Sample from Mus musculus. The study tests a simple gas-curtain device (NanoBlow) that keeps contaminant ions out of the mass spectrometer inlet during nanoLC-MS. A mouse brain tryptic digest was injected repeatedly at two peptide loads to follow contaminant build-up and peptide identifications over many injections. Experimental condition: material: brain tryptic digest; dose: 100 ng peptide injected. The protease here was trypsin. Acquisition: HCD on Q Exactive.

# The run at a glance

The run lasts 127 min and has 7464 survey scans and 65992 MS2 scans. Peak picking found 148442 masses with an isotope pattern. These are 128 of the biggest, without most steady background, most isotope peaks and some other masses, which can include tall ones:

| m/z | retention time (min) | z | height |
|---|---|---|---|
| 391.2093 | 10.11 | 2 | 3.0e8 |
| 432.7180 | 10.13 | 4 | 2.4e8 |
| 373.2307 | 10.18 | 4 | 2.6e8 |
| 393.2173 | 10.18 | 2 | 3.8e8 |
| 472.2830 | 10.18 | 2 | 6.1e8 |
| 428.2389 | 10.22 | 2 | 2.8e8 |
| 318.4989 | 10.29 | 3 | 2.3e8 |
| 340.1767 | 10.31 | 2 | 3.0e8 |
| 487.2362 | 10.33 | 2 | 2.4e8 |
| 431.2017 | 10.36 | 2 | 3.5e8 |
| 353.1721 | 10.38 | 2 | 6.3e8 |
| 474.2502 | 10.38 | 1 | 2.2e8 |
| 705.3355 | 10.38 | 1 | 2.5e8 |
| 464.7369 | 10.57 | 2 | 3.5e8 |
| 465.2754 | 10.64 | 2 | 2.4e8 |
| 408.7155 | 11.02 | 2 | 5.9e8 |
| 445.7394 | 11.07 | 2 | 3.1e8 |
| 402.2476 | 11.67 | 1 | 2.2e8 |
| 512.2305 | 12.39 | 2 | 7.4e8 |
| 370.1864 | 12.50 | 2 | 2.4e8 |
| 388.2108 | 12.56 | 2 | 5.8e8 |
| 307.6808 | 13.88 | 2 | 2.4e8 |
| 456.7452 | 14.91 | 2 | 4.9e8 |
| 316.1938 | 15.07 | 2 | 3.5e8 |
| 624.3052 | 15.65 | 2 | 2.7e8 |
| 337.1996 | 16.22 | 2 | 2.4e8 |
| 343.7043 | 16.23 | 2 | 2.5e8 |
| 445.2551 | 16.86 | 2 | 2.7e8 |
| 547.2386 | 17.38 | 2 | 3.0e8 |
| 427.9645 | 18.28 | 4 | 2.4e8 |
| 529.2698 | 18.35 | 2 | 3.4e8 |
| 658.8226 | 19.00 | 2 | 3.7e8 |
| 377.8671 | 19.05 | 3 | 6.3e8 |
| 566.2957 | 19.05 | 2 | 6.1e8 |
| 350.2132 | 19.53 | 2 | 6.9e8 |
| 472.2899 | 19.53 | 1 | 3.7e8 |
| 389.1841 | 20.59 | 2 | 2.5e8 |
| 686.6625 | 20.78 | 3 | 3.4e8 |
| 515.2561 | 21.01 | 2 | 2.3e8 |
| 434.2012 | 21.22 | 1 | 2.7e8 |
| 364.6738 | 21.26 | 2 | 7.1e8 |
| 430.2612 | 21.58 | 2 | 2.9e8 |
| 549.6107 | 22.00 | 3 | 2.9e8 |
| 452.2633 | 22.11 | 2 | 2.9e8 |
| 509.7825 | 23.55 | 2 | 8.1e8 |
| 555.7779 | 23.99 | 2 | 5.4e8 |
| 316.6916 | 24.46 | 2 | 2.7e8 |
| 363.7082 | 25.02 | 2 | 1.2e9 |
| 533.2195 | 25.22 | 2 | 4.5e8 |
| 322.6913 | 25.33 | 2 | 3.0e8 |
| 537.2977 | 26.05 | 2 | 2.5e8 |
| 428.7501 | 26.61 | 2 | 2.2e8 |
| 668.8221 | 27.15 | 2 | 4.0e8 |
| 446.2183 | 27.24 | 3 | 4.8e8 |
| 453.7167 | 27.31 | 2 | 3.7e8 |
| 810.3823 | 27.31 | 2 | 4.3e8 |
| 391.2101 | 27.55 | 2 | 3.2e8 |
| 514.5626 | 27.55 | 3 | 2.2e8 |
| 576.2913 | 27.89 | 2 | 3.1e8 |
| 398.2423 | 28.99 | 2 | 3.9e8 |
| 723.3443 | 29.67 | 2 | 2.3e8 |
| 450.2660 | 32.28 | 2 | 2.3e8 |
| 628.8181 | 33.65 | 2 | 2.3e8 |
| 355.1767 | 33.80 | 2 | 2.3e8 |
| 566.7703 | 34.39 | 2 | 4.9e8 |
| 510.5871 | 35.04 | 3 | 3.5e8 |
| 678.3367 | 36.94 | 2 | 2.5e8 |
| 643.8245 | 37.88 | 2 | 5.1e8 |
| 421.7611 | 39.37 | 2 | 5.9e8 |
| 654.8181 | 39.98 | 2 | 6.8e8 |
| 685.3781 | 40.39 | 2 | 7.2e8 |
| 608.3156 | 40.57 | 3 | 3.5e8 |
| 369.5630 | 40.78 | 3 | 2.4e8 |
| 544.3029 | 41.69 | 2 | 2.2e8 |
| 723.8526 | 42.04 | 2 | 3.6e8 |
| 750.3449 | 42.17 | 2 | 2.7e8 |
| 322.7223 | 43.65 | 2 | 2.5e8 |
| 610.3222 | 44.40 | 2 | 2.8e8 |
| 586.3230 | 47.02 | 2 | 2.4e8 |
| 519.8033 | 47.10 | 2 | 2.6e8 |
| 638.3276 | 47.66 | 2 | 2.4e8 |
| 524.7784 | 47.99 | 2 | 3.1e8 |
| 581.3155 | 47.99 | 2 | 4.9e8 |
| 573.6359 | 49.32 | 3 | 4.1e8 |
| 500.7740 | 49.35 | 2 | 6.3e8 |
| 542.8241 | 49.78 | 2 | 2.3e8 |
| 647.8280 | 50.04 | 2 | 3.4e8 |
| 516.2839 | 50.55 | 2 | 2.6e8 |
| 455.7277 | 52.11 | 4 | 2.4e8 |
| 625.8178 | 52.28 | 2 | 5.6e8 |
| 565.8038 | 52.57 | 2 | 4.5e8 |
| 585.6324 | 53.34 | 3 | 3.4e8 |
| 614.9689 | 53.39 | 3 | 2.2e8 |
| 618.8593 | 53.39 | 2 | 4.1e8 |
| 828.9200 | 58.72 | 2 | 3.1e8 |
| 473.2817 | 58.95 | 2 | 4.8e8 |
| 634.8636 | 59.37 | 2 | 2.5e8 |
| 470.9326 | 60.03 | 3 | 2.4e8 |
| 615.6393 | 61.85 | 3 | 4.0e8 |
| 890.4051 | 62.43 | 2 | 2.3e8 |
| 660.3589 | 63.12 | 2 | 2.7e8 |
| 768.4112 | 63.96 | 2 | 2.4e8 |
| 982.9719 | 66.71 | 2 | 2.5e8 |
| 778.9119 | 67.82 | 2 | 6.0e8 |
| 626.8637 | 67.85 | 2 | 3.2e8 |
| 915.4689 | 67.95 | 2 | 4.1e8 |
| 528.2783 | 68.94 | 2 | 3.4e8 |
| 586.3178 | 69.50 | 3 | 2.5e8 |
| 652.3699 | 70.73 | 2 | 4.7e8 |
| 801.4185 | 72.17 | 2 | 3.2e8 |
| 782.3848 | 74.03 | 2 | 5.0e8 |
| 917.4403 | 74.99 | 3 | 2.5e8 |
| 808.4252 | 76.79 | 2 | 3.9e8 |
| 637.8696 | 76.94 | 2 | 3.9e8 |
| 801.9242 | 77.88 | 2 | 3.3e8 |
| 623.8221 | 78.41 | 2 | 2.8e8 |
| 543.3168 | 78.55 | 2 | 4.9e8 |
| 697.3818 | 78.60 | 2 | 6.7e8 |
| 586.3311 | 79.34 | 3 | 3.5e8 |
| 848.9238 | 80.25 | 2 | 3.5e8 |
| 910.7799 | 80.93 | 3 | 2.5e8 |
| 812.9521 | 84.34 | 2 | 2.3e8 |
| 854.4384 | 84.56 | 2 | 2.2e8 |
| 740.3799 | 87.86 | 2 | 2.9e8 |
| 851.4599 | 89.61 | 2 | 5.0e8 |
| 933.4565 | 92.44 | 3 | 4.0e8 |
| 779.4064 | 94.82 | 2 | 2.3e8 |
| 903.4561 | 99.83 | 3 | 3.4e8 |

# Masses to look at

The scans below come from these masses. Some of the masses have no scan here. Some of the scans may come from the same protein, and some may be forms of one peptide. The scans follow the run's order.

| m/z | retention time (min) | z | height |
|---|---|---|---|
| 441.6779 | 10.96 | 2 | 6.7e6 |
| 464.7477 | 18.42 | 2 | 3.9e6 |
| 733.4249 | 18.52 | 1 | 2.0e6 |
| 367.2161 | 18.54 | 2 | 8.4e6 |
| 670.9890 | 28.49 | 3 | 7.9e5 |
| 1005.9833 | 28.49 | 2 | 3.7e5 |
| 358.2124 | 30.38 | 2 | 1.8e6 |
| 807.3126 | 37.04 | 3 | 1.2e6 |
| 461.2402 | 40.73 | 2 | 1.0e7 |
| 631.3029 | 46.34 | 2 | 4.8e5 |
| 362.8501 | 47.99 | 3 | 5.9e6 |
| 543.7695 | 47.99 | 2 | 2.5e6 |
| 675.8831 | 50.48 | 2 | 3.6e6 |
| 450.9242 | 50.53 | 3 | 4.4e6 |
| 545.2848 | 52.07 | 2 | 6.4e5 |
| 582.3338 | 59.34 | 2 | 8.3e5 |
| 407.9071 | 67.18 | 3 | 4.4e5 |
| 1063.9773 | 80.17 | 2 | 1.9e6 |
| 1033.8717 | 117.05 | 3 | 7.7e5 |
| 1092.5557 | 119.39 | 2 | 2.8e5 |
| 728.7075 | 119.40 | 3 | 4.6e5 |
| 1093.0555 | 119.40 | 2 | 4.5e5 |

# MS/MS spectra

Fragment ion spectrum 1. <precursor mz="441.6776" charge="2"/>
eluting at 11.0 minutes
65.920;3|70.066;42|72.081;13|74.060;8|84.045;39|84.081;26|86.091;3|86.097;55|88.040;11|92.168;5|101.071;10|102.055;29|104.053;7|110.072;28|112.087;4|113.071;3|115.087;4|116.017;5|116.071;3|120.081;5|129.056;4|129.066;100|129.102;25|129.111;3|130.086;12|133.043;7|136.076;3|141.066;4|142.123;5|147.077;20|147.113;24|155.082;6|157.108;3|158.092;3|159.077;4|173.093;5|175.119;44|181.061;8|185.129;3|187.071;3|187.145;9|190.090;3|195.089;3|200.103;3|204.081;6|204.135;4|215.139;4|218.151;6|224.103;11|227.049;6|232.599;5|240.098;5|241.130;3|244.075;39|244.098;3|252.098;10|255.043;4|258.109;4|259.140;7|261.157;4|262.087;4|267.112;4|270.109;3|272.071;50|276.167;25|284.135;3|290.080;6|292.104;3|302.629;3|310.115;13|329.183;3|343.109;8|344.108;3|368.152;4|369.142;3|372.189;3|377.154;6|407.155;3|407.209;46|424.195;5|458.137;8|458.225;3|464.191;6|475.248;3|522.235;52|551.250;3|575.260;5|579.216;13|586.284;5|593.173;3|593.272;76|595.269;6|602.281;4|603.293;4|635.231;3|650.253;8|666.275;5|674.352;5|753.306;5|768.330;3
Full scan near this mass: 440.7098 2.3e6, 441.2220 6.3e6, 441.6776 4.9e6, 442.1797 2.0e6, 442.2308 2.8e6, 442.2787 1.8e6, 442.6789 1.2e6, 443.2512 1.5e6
Peaks accounted for: 74.060: imm. T, 84.045: imm. E-H2O, 88.040: imm. D, 102.055: a1, 104.053: imm. M, 112.087: imm. R-NH3, 133.043: imm. C(cam), 157.108: y1-H2O, 158.092: y1-NH3, 175.119: y1, 259.140: y2-NH3, 262.087: a2, 272.071: b2-H2O, 276.167: y2, 290.080: b2, 343.109: b3-H2O, 368.152: y6-H2O++, 377.154: y6++, 407.209: y3, 458.137: b4-H2O, 522.235: y4, 575.260: y5-H2O, 593.272: y5, 753.306: y6
Candidates, best first:
1) EC(+57.02)ADMTR (prob. 0.99)
Source protein: Transcription elongation factor A protein-like 5 (Tceal5, Q8CCT4) (or a close relative)

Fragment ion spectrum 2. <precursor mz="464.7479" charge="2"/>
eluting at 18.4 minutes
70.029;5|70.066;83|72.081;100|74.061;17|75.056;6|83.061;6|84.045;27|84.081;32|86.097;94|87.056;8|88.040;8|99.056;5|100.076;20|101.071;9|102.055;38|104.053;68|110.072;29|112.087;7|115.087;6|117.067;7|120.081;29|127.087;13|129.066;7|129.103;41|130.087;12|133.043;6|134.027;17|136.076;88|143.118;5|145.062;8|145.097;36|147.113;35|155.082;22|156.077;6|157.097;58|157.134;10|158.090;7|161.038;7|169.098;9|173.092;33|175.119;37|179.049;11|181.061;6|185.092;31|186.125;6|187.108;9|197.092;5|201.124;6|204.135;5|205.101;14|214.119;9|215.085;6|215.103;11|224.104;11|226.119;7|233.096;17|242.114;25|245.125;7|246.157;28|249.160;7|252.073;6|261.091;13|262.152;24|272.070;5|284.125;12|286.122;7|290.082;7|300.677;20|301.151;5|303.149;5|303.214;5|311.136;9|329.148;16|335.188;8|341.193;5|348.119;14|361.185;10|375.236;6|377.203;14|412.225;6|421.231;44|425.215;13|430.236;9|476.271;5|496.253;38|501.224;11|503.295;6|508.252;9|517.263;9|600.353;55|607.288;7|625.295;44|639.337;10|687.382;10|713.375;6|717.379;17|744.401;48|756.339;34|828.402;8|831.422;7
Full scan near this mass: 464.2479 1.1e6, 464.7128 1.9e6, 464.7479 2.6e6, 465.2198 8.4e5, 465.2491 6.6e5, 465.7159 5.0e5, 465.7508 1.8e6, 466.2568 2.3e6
Peaks accounted for: 70.066: imm. P, 84.045: imm. Q-NH3, 86.097: imm. L/I, 101.071: imm. Q, 112.087: imm. R-NH3, 157.097: a2, 158.090: y1-NH3, 175.119: y1, 185.092: b2, 214.119: a3, 224.104: b3-H2O, 242.114: b3, 245.125: y2-NH3, 262.152: y2, 300.677: y5++, 301.151: a4, 311.136: b4-H2O, 329.148: b4, 335.188: y6-H2O++, 375.236: y3, 412.225: y8-H2O++, 421.231: y8++, 503.295: y4, 600.353: y5, 687.382: y6, 744.401: y7
Candidates, best first:
1) SPGSPQLSR (prob. 0.99)
Source protein: Synapsin-3 (Syn3, Q8JZP2)
Probably mixed in: ATMEAYSR, charge 2, m/z 464.71; its peaks: 173.092: b2, 425.215: y3, 496.253: y4, 625.295: y5, 756.339: y6

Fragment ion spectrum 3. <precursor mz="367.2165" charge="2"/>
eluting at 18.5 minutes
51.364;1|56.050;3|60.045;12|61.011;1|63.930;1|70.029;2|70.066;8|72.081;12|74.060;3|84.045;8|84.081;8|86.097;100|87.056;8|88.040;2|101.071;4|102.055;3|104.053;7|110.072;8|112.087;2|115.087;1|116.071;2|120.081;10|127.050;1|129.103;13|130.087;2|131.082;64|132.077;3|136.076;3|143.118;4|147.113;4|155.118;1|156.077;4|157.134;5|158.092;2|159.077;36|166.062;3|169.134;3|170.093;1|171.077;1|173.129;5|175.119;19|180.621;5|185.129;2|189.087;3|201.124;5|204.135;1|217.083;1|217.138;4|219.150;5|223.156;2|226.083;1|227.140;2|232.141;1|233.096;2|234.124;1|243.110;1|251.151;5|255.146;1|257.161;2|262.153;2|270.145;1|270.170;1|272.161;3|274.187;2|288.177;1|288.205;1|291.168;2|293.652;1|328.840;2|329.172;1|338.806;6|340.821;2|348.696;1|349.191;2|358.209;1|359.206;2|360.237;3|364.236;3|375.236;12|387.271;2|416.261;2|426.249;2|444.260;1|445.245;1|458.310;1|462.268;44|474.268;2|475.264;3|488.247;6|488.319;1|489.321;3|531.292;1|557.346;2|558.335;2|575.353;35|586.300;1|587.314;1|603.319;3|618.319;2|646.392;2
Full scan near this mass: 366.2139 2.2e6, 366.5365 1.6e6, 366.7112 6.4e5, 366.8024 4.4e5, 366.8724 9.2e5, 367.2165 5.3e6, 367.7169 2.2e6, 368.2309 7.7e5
Peaks accounted for: 60.045: a1, 72.081: imm. V, 74.060: imm. T, 86.097: imm. L/I, 112.087: imm. R-NH3, 131.082: a2, 157.134: internal AL-CO, 158.092: y1-NH3, 159.077: b2, 171.077: internal ST-H2O, 173.129: internal LS-CO, 175.119: y1, 185.129: internal AL, 189.087: internal ST, 201.124: internal LS, 257.161: y2-NH3, 272.161: b3, 274.187: y2, 288.177: y5++, 358.209: precursor-H2O++, 375.236: y3, 444.260: y4-H2O, 445.245: y4-NH3, 462.268: y4, 557.346: y5-H2O, 575.353: y5, 646.392: y6
Candidates, best first:
1) SALSTVR (prob. 0.98)
Source protein: Dual specificity protein phosphatase 3 (Dusp3, Q9D7X3) (or a close relative)

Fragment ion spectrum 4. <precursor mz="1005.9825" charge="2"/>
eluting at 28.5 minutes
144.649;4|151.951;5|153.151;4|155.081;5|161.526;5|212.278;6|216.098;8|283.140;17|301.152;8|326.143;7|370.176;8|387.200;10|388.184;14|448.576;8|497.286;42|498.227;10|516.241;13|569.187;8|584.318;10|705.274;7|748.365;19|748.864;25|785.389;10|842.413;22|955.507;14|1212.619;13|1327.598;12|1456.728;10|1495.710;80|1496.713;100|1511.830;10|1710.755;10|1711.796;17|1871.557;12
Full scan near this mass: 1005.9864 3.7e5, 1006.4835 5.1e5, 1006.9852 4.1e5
Peaks accounted for: 155.081: b2-H2O, 216.098: internal QS, 283.140: b3-H2O, 301.152: b3, 370.176: b4-H2O, 388.184: b4, 497.286: y4, 498.227: b5-H2O, 516.241: b5, 584.318: y5, 748.365: y14++, 748.864: y14++ iso1, 785.389: y7, 842.413: y8, 955.507: y9, 1212.619: y11, 1327.598: y12, 1495.710: y14, 1496.713: y14 iso1
Candidates, best first:
1) ATQSQPADQELGSNSPPQR (prob. 0.99)
Source protein: Inactive dipeptidyl peptidase 10 (Dpp10, Q6NXK7)

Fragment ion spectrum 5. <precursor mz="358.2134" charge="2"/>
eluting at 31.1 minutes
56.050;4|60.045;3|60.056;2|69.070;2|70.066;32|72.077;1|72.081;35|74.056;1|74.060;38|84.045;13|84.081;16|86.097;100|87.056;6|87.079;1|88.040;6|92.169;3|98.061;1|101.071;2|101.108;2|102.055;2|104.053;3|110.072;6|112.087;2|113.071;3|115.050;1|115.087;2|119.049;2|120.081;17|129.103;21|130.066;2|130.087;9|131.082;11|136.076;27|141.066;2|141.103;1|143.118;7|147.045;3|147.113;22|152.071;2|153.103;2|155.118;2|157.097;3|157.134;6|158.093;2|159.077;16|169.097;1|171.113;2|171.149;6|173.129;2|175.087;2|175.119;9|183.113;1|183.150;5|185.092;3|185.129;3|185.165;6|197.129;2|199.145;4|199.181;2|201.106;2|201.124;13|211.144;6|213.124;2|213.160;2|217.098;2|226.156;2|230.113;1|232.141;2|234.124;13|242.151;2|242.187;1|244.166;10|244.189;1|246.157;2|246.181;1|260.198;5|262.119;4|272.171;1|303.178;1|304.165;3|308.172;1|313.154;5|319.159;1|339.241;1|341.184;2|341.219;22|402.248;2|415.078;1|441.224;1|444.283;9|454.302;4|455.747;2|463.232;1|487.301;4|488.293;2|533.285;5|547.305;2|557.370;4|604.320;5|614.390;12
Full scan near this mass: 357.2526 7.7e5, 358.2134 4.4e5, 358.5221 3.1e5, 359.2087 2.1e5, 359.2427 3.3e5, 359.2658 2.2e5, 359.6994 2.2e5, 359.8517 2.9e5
Peaks accounted for: 70.066: imm. P, 84.081: imm. K-NH3, 86.097: imm. L/I, 101.108: imm. K, 104.053: imm. M, 129.103: y1-H2O, 130.087: y1-NH3, 143.118: a2, 147.113: y1, 153.103: b2-H2O, 171.113: b2, 226.156: y2-H2O, 244.166: y2, 341.219: b4, 488.293: y4
Candidates, best first:
1) GIGIMPK (prob. 0.55)
2) something else (prob. 0.45)
Source protein: Coronin-2A (Coro2a, Q8C0P5), if the peptide is right

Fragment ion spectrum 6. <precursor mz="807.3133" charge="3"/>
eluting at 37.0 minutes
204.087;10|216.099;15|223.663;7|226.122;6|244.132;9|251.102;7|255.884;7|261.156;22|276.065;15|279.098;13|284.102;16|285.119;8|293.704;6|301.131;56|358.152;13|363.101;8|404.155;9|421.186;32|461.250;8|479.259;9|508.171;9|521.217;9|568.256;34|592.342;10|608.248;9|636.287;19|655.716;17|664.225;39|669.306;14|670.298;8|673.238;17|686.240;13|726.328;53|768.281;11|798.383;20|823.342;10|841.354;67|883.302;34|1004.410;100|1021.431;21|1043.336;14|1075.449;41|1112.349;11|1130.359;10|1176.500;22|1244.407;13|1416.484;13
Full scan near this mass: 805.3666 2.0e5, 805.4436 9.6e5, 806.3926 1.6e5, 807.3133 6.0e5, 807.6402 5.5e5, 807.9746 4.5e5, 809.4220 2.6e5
Peaks accounted for: 216.099: internal NT, 244.132: y2-NH3, 251.102: internal YS, 261.156: y2, 276.065: internal C(+57.02)D, 279.098: internal YD, 301.131: b2, 358.152: b3, 404.155: y3-NH3, 421.186: y3, 521.217: b4, 568.256: y4, 608.248: b5, 664.225: b11-H2O++, 669.306: y5, 673.238: b11++, 726.328: y6, 768.281: b6, 823.342: y7-H2O, 841.354: y7, 883.302: b7, 1004.410: y8, 1043.336: b8, 1075.449: y9, 1112.349: b9-H2O, 1130.359: b9, 1176.500: y10, 1244.407: b10, 1416.484: b12
Candidates, best first:
1) YHGYSC(+57.02)DC(+57.02)SNTAYDGTFC(+57.02)NK (prob. 0.99)
Source protein: Contactin-associated protein-like 2 (Cntnap2, Q9CPW0)

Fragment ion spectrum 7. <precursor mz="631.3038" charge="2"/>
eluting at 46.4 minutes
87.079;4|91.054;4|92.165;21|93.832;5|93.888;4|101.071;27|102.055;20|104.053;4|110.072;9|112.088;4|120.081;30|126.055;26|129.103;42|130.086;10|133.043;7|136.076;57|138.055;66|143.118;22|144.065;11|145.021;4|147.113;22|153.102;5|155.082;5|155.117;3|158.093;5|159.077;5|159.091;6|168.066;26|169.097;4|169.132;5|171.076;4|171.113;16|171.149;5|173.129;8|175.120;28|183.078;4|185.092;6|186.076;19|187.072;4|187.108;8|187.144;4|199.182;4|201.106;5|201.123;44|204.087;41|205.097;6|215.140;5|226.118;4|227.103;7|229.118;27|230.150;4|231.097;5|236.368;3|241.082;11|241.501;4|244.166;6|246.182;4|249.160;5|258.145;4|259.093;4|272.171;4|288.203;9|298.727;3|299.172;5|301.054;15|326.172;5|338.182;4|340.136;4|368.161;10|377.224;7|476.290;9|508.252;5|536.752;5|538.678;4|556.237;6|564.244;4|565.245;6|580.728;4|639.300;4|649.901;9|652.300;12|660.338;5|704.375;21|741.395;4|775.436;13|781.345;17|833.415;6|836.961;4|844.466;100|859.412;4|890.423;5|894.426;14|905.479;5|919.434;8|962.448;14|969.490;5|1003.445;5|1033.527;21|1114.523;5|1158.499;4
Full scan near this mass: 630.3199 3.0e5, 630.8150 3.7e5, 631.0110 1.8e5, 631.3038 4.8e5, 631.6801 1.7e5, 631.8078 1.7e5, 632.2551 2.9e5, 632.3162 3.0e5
Peaks accounted for: 101.071: imm. Q, 102.055: imm. E, 112.088: imm. R-NH3, 120.081: imm. F, 136.076: imm. Y, 158.093: y1-NH3, 175.120: y1, 205.097: b2, 338.182: y2, 368.161: b3, 652.300: y5, 781.345: y6, 894.426: y7, 1114.523: y9
Candidates, best first:
1) FGYLEGQEYR (prob. 0.99)
Source protein: Non-lysosomal glucosylceramidase (Gba2, Q69ZF3)
Probably mixed in: VEEEGEIVMVK, charge 2, m/z 631.32; its peaks: 147.113: y1, 229.118: b2, 246.182: y2, 377.224: y3, 476.290: y4, 775.436: y7, 1033.527: y9

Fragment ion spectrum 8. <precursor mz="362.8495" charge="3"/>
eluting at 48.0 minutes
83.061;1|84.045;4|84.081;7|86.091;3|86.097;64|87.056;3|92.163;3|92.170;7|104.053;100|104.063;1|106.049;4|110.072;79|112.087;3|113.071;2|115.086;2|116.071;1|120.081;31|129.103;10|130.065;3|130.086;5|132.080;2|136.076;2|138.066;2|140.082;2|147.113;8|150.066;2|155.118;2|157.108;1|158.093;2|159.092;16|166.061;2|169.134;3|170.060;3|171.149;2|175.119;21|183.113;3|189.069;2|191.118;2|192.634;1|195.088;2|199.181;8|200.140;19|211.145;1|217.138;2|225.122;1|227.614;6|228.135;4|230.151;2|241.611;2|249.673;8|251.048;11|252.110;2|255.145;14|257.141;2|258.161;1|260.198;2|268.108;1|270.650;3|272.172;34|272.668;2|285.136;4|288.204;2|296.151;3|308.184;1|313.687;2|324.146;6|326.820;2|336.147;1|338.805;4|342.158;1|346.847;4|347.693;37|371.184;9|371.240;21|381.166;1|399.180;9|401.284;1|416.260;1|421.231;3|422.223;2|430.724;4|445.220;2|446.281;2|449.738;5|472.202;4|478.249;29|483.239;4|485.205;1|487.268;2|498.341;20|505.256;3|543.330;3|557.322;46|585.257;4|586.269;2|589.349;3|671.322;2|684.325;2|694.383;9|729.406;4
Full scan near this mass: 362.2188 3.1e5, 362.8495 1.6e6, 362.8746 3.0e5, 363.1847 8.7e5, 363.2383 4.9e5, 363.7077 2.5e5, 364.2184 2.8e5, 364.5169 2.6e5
Peaks accounted for: 104.053: imm. M, 110.072: imm. H, 112.087: imm. R-NH3, 120.081: imm. F, 157.108: y1-H2O, 158.093: y1-NH3, 159.092: imm. W, 175.119: y1, 189.069: b2, 255.145: y2-NH3, 257.141: internal FH-CO, 270.650: y4-NH3++, 272.172: y2, 285.136: internal FH, 296.151: internal HW-CO, 324.146: internal HW, 342.158: internal GFH, 347.693: y5++, 371.240: y3, 399.180: b7-H2O++, 421.231: y6++, 449.738: y7++, 478.249: y8++, 557.322: y4, 694.383: y5
Candidates, best first:
1) MGGFHWVPR (prob. 0.99)
Source protein: Transcription elongation factor A protein-like 5 (Tceal5, Q8CCT4) (or a close relative)

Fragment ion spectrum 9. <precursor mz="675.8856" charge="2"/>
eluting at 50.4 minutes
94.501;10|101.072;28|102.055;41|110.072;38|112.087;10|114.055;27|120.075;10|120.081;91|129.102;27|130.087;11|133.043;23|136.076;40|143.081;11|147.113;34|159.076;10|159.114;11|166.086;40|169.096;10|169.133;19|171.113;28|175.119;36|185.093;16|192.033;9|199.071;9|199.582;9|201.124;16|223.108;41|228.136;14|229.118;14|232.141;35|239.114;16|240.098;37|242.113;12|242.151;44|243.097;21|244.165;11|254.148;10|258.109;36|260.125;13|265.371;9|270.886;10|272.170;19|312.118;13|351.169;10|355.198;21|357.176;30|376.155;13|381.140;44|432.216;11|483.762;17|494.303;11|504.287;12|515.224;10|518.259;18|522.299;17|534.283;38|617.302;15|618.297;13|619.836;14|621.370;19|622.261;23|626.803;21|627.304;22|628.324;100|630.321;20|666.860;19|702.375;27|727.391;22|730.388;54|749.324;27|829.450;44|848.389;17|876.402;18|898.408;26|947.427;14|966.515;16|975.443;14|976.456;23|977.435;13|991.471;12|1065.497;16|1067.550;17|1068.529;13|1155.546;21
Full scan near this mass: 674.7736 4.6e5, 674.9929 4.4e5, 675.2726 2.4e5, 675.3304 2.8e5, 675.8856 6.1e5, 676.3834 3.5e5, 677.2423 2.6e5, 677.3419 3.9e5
Peaks accounted for: 102.055: imm. E, 110.072: imm. H, 112.087: imm. R-NH3, 171.113: b2, 175.119: y1, 232.141: y2, 240.098: internal AEG-H2O, 258.109: internal AEG, 357.176: y7-NH3++, 432.216: y4, 483.762: y9++, 504.287: b5-H2O, 522.299: b5, 534.283: y10++, 617.302: y6, 621.370: b6, 666.860: precursor-H2O++, 730.388: y7, 829.450: y8, 966.515: y9, 1067.550: y10
Candidates, best first:
1) LGITHVLNAAEGR (prob. 0.99)
Source protein: Dual specificity protein phosphatase 3 (Dusp3, Q9D7X3)

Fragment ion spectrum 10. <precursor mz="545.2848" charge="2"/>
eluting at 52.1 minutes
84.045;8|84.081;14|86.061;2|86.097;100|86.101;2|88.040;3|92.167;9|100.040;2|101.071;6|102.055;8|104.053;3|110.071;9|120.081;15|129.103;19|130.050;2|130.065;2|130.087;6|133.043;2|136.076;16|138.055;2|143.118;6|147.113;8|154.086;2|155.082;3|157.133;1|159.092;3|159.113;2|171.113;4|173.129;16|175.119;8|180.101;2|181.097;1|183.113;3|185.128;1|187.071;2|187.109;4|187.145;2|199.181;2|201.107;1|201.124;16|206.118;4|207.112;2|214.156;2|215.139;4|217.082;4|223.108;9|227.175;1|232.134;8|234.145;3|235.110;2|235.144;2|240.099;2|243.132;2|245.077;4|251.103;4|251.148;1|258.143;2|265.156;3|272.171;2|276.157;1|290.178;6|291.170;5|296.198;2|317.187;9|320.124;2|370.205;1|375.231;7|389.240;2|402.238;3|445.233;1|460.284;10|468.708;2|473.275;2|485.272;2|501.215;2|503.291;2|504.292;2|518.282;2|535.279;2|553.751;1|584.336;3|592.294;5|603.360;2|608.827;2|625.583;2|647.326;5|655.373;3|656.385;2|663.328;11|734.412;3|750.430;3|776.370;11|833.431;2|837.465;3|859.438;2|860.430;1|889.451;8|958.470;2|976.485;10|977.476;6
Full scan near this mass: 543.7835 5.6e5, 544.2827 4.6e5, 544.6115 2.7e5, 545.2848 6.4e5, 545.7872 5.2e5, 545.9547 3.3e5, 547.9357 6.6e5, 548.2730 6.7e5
Peaks accounted for: 84.045: imm. E-H2O, 84.081: imm. K-NH3, 86.097: imm. L/I, 102.055: imm. E, 129.103: y1-H2O, 130.087: y1-NH3, 147.113: y1, 173.129: a2, 183.113: b2-H2O, 201.124: b2, 258.143: y2-H2O, 276.157: y2, 296.198: b3-H2O, 389.240: y3, 445.233: y7++, 518.282: y4, 647.326: y5, 776.370: y6, 889.451: y7, 958.470: y8-H2O, 976.485: y8
Candidates, best first:
1) LSIEEELEK (prob. 0.90)
Source protein: BTB/POZ domain-containing protein KCTD16 (Kctd16, Q5DTY9)

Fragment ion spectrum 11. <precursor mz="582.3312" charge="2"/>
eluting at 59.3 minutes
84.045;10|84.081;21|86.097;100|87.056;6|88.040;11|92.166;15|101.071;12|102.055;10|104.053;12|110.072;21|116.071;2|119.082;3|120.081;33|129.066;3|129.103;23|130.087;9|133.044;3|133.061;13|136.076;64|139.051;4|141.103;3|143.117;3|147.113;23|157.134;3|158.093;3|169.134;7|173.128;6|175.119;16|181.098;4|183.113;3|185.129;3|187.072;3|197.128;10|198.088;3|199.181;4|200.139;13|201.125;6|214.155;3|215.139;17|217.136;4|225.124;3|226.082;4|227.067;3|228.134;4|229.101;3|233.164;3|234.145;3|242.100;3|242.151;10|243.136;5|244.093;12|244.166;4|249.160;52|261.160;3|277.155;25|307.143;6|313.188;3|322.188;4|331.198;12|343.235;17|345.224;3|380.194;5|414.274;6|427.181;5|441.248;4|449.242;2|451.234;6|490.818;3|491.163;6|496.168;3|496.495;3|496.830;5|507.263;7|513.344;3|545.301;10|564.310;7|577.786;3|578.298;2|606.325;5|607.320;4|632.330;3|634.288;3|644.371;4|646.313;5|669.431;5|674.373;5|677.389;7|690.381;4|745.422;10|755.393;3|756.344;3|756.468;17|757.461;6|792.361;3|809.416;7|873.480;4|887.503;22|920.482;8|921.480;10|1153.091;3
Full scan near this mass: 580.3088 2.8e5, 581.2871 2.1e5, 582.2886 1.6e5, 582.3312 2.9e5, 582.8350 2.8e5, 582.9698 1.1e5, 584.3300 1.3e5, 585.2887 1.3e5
Peaks accounted for: 84.081: imm. K-NH3, 86.097: imm. L/I, 104.053: imm. M, 129.103: y1-H2O, 130.087: y1-NH3, 136.076: imm. Y, 147.113: y1, 249.160: a2, 277.155: b2, 343.235: y3, 414.274: y4, 513.344: y5, 669.431: y7, 756.468: y8, 887.503: y9
Candidates, best first:
1) YLMSGVVAPVK (prob. 0.99)
Source protein: Non-lysosomal glucosylceramidase (Gba2, Q69ZF3)

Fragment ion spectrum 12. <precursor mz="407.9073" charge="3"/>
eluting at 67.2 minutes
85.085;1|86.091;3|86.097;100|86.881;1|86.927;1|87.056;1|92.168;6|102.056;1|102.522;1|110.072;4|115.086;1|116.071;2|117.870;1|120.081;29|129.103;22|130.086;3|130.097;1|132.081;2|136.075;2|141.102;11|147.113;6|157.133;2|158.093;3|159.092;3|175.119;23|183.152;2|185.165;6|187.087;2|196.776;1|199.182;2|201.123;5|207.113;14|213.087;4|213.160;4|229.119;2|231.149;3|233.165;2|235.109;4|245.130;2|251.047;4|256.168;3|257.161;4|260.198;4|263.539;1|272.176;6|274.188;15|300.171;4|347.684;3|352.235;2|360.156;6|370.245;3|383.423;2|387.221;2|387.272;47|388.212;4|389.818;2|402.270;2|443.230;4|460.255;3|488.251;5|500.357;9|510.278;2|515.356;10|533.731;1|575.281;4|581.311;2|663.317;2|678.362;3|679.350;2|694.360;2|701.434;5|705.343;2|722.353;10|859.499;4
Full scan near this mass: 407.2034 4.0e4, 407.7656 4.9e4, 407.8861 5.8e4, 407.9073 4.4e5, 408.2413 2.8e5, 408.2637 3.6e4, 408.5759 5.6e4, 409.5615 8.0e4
Peaks accounted for: 86.097: imm. L/I, 120.081: imm. F, 158.093: y1-NH3, 175.119: y1, 185.165: internal LV-CO, 207.113: a2, 213.087: internal PD, 213.160: internal LV, 235.109: b2, 257.161: y2-NH3, 274.188: y2, 360.156: internal PDF, 370.245: y3-NH3, 387.272: y3, 443.230: b4-NH3, 460.255: b4, 488.251: internal FKPD, 500.357: y4, 575.281: b5, 694.360: a6, 722.353: b6, 859.499: y7
Candidates, best first:
1) SFKPDFILVR (prob. 0.99)
Source protein: Synapsin-3 (Syn3, Q8JZP2)

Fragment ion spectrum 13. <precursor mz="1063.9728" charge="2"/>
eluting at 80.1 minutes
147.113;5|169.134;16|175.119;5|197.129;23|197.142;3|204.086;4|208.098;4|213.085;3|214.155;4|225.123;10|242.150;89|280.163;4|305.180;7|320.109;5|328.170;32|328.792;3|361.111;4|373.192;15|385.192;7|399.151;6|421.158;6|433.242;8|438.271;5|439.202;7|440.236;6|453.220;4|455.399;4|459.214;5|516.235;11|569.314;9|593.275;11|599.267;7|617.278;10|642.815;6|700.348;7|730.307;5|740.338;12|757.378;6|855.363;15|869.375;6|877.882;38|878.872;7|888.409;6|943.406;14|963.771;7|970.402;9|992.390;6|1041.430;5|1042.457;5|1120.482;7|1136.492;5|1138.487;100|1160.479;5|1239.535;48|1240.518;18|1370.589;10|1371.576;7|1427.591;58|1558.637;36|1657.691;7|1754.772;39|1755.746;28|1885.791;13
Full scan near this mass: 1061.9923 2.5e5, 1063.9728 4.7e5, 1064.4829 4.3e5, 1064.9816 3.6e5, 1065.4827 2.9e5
Peaks accounted for: 147.113: y1, 169.134: internal PV-CO, 197.129: internal PV, 214.155: a2, 225.123: b2-NH3, 242.150: b2, 305.180: y3, 320.109: internal MGM, 328.170: internal MPV, 373.192: b3, 385.192: internal PVMG, 399.151: internal PADD, 421.158: internal MGMT, 433.242: y4, 453.220: b4-NH3, 516.235: internal PVMGM, 569.314: b5, 593.275: y5, 617.278: internal PVMGMT, 700.348: b6, 740.338: y6, 757.378: b7, 855.363: y7, 869.375: y16-NH3++, 877.882: y16++, 888.409: b8, 943.406: y17++, 970.402: y8, 1041.430: y9, 1120.482: y10-H2O, 1138.487: y10, 1239.535: y11, 1370.589: y12, 1427.591: y13, 1558.637: y14, 1657.691: y15, 1754.772: y16, 1885.791: y17
Candidates, best first:
1) LQMPVMGMTPADDFC(+57.02)QGTK (prob. 0.99)
Source protein: Dihydropyrimidinase-related protein 4 (Dpysl4, O35098)

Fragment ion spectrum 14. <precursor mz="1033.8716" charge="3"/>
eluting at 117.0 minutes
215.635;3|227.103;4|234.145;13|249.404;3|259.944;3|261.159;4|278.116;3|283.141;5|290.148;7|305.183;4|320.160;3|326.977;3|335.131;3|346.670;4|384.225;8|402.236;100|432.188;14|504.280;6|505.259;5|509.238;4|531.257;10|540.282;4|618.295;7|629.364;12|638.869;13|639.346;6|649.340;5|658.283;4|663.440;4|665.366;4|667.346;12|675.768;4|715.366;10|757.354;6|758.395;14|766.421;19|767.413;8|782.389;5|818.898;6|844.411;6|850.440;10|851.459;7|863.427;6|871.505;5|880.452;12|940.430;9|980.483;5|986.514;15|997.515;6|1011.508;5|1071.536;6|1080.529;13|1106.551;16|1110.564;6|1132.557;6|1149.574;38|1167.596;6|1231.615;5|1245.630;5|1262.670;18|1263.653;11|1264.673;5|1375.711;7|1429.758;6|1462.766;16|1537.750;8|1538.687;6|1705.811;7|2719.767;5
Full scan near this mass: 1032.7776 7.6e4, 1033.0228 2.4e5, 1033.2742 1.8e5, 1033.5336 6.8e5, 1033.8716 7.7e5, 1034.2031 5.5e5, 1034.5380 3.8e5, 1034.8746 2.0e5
Peaks accounted for: 227.103: internal PE, 234.145: y2, 261.159: internal FL, 305.183: y3, 320.160: b3, 384.225: y4-H2O, 402.236: y4, 629.364: y6, 649.340: b6-H2O, 667.346: b6, 758.395: y7, 766.421: b7, 863.427: b8-NH3, 871.505: y8, 880.452: b8, 986.514: y9, 997.515: y18++, 1106.551: b10, 1110.564: y20++, 1132.557: y10-NH3, 1149.574: y10, 1167.596: y21++, 1245.630: y11-NH3, 1262.670: y11, 1264.673: y23-H2O++, 1462.766: y13, 1538.687: b14
Candidates, best first:
1) VYGSFLVNPEPGYN(+0.98)VSLLYDLENLPASK (prob. 0.75)
2) VYGSFLVNPEPGYNVSLLYDLENLPASK isolated at M+1 (prob. 0.10)
The extra dalton could be deamidation or an isotope peak.
Source protein: Actin-related protein 2/3 complex subunit 2 (Arpc2, Q9CVB6)

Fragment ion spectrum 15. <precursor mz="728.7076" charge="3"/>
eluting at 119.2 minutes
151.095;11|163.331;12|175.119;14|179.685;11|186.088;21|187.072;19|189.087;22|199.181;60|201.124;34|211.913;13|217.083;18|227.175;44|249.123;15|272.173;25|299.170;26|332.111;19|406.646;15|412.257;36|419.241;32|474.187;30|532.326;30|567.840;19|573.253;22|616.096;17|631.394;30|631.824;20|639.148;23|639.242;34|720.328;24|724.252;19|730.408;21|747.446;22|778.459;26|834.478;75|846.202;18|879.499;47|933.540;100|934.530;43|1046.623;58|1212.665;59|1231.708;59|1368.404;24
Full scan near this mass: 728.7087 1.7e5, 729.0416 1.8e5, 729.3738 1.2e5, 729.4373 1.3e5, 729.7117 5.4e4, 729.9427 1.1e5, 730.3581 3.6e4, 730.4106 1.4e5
Peaks accounted for: 175.119: y1, 189.087: a2, 217.083: b2, 272.173: y2, 299.170: internal AAVG, 332.111: b3, 419.241: y3, 474.187: b5, 532.326: y4, 573.253: b6, 631.394: y5, 778.459: y6
Candidates, best first:
1) DTDAAVGDNIGYITFVLFPR (prob. 0.99)
Source protein: Actin-related protein 2/3 complex subunit 2 (Arpc2, Q9CVB6)

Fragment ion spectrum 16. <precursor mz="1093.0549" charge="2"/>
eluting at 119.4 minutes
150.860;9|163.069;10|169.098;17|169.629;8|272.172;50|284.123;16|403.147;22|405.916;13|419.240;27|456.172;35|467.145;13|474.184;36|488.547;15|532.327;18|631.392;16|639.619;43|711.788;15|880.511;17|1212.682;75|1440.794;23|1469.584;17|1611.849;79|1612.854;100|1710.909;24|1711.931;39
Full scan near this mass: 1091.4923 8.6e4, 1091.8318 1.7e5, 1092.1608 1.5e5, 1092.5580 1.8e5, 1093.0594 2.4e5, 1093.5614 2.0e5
Compared with scan 15, this peptide measures about 0.99 Da heavier. The peaks in common include scan 15's b5, y2, y3, y4 and y5.
Peaks accounted for: 272.172: y2, 403.147: b4, 419.240: y3, 456.172: b5-H2O, 474.184: b5, 532.327: y4, 631.392: y5, 1212.682: y10, 1440.794: y12, 1612.854: y14, 1711.931: y15
Candidates, best first:
1) DTDAAVGDN(+0.98)IGYITFVLFPR (prob. 0.75)
2) DTDAAVGDNIGYITFVLFPR isolated at M+1 (prob. 0.15)
3) something else (prob. 0.10)
The extra dalton could be deamidation or an isotope peak.
Source protein: Actin-related protein 2/3 complex subunit 2 (Arpc2, Q9CVB6)

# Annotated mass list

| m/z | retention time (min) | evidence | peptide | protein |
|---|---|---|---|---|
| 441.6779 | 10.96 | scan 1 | EC(+57.02)ADMTR | Tceal5 (or a close relative) |
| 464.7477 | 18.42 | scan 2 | SPGSPQLSR | Syn3 |
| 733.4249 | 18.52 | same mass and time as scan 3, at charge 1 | SALSTVR | Dusp3 (or a close relative) |
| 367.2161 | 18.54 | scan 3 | SALSTVR | Dusp3 (or a close relative) |
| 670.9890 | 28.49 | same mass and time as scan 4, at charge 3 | ATQSQPADQELGSNSPPQR | Dpp10 |
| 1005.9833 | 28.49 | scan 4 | ATQSQPADQELGSNSPPQR | Dpp10 |
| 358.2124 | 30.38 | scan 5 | GIGIMPK (uncertain) | Coro2a, if the peptide is right |
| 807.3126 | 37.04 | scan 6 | YHGYSC(+57.02)DC(+57.02)SNTAYDGTFC(+57.02)NK | Cntnap2 |
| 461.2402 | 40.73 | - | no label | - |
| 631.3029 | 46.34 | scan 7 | FGYLEGQEYR | Gba2 |
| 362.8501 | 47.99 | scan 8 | MGGFHWVPR | Tceal5 (or a close relative) |
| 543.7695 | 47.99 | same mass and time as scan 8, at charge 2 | MGGFHWVPR | Tceal5 (or a close relative) |
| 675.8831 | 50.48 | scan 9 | LGITHVLNAAEGR | Dusp3 |
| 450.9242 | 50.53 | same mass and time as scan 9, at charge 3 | LGITHVLNAAEGR | Dusp3 |
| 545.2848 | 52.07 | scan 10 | LSIEEELEK | Kctd16 |
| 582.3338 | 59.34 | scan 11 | YLMSGVVAPVK | Gba2 |
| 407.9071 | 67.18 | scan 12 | SFKPDFILVR | Syn3 |
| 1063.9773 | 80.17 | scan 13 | LQMPVMGMTPADDFC(+57.02)QGTK | Dpysl4 |
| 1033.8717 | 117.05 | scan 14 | VYGSFLVNPEPGYN(+0.98)VSLLYDLENLPASK (uncertain) | Arpc2 |
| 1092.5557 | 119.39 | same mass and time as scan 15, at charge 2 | DTDAAVGDNIGYITFVLFPR | Arpc2 |
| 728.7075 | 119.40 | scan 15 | DTDAAVGDNIGYITFVLFPR | Arpc2 |
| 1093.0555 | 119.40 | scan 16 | DTDAAVGDN(+0.98)IGYITFVLFPR (uncertain) | Arpc2 |

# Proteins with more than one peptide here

- Scans 1 and 8: 2 peptides of Transcription elongation factor A protein-like 5 (Tceal5, Q8CCT4). These scans cover residues 141-147 and 158-166 of its 200 residues. Each could also come from a close relative.
- Scans 2 and 12: 2 peptides of Synapsin-3 (Syn3, Q8JZP2). These scans cover residues 155-164 and 480-488 of its 579 residues.
- Scans 3 and 9: 2 peptides of Dual specificity protein phosphatase 3 (Dusp3, Q9D7X3). These scans cover residues 54-66 and 149-155 of its 185 residues. 1 of the peptides could also come from a close relative.
- Scans 7 and 11: 2 peptides of Non-lysosomal glucosylceramidase (Gba2, Q69ZF3). These scans cover residues 514-523 and 567-577 of its 918 residues.
- Scans 14, 15 and 16: 2 peptides of Actin-related protein 2/3 complex subunit 2 (Arpc2, Q9CVB6). These scans cover residues 79-106 and 211-230 of its 300 residues.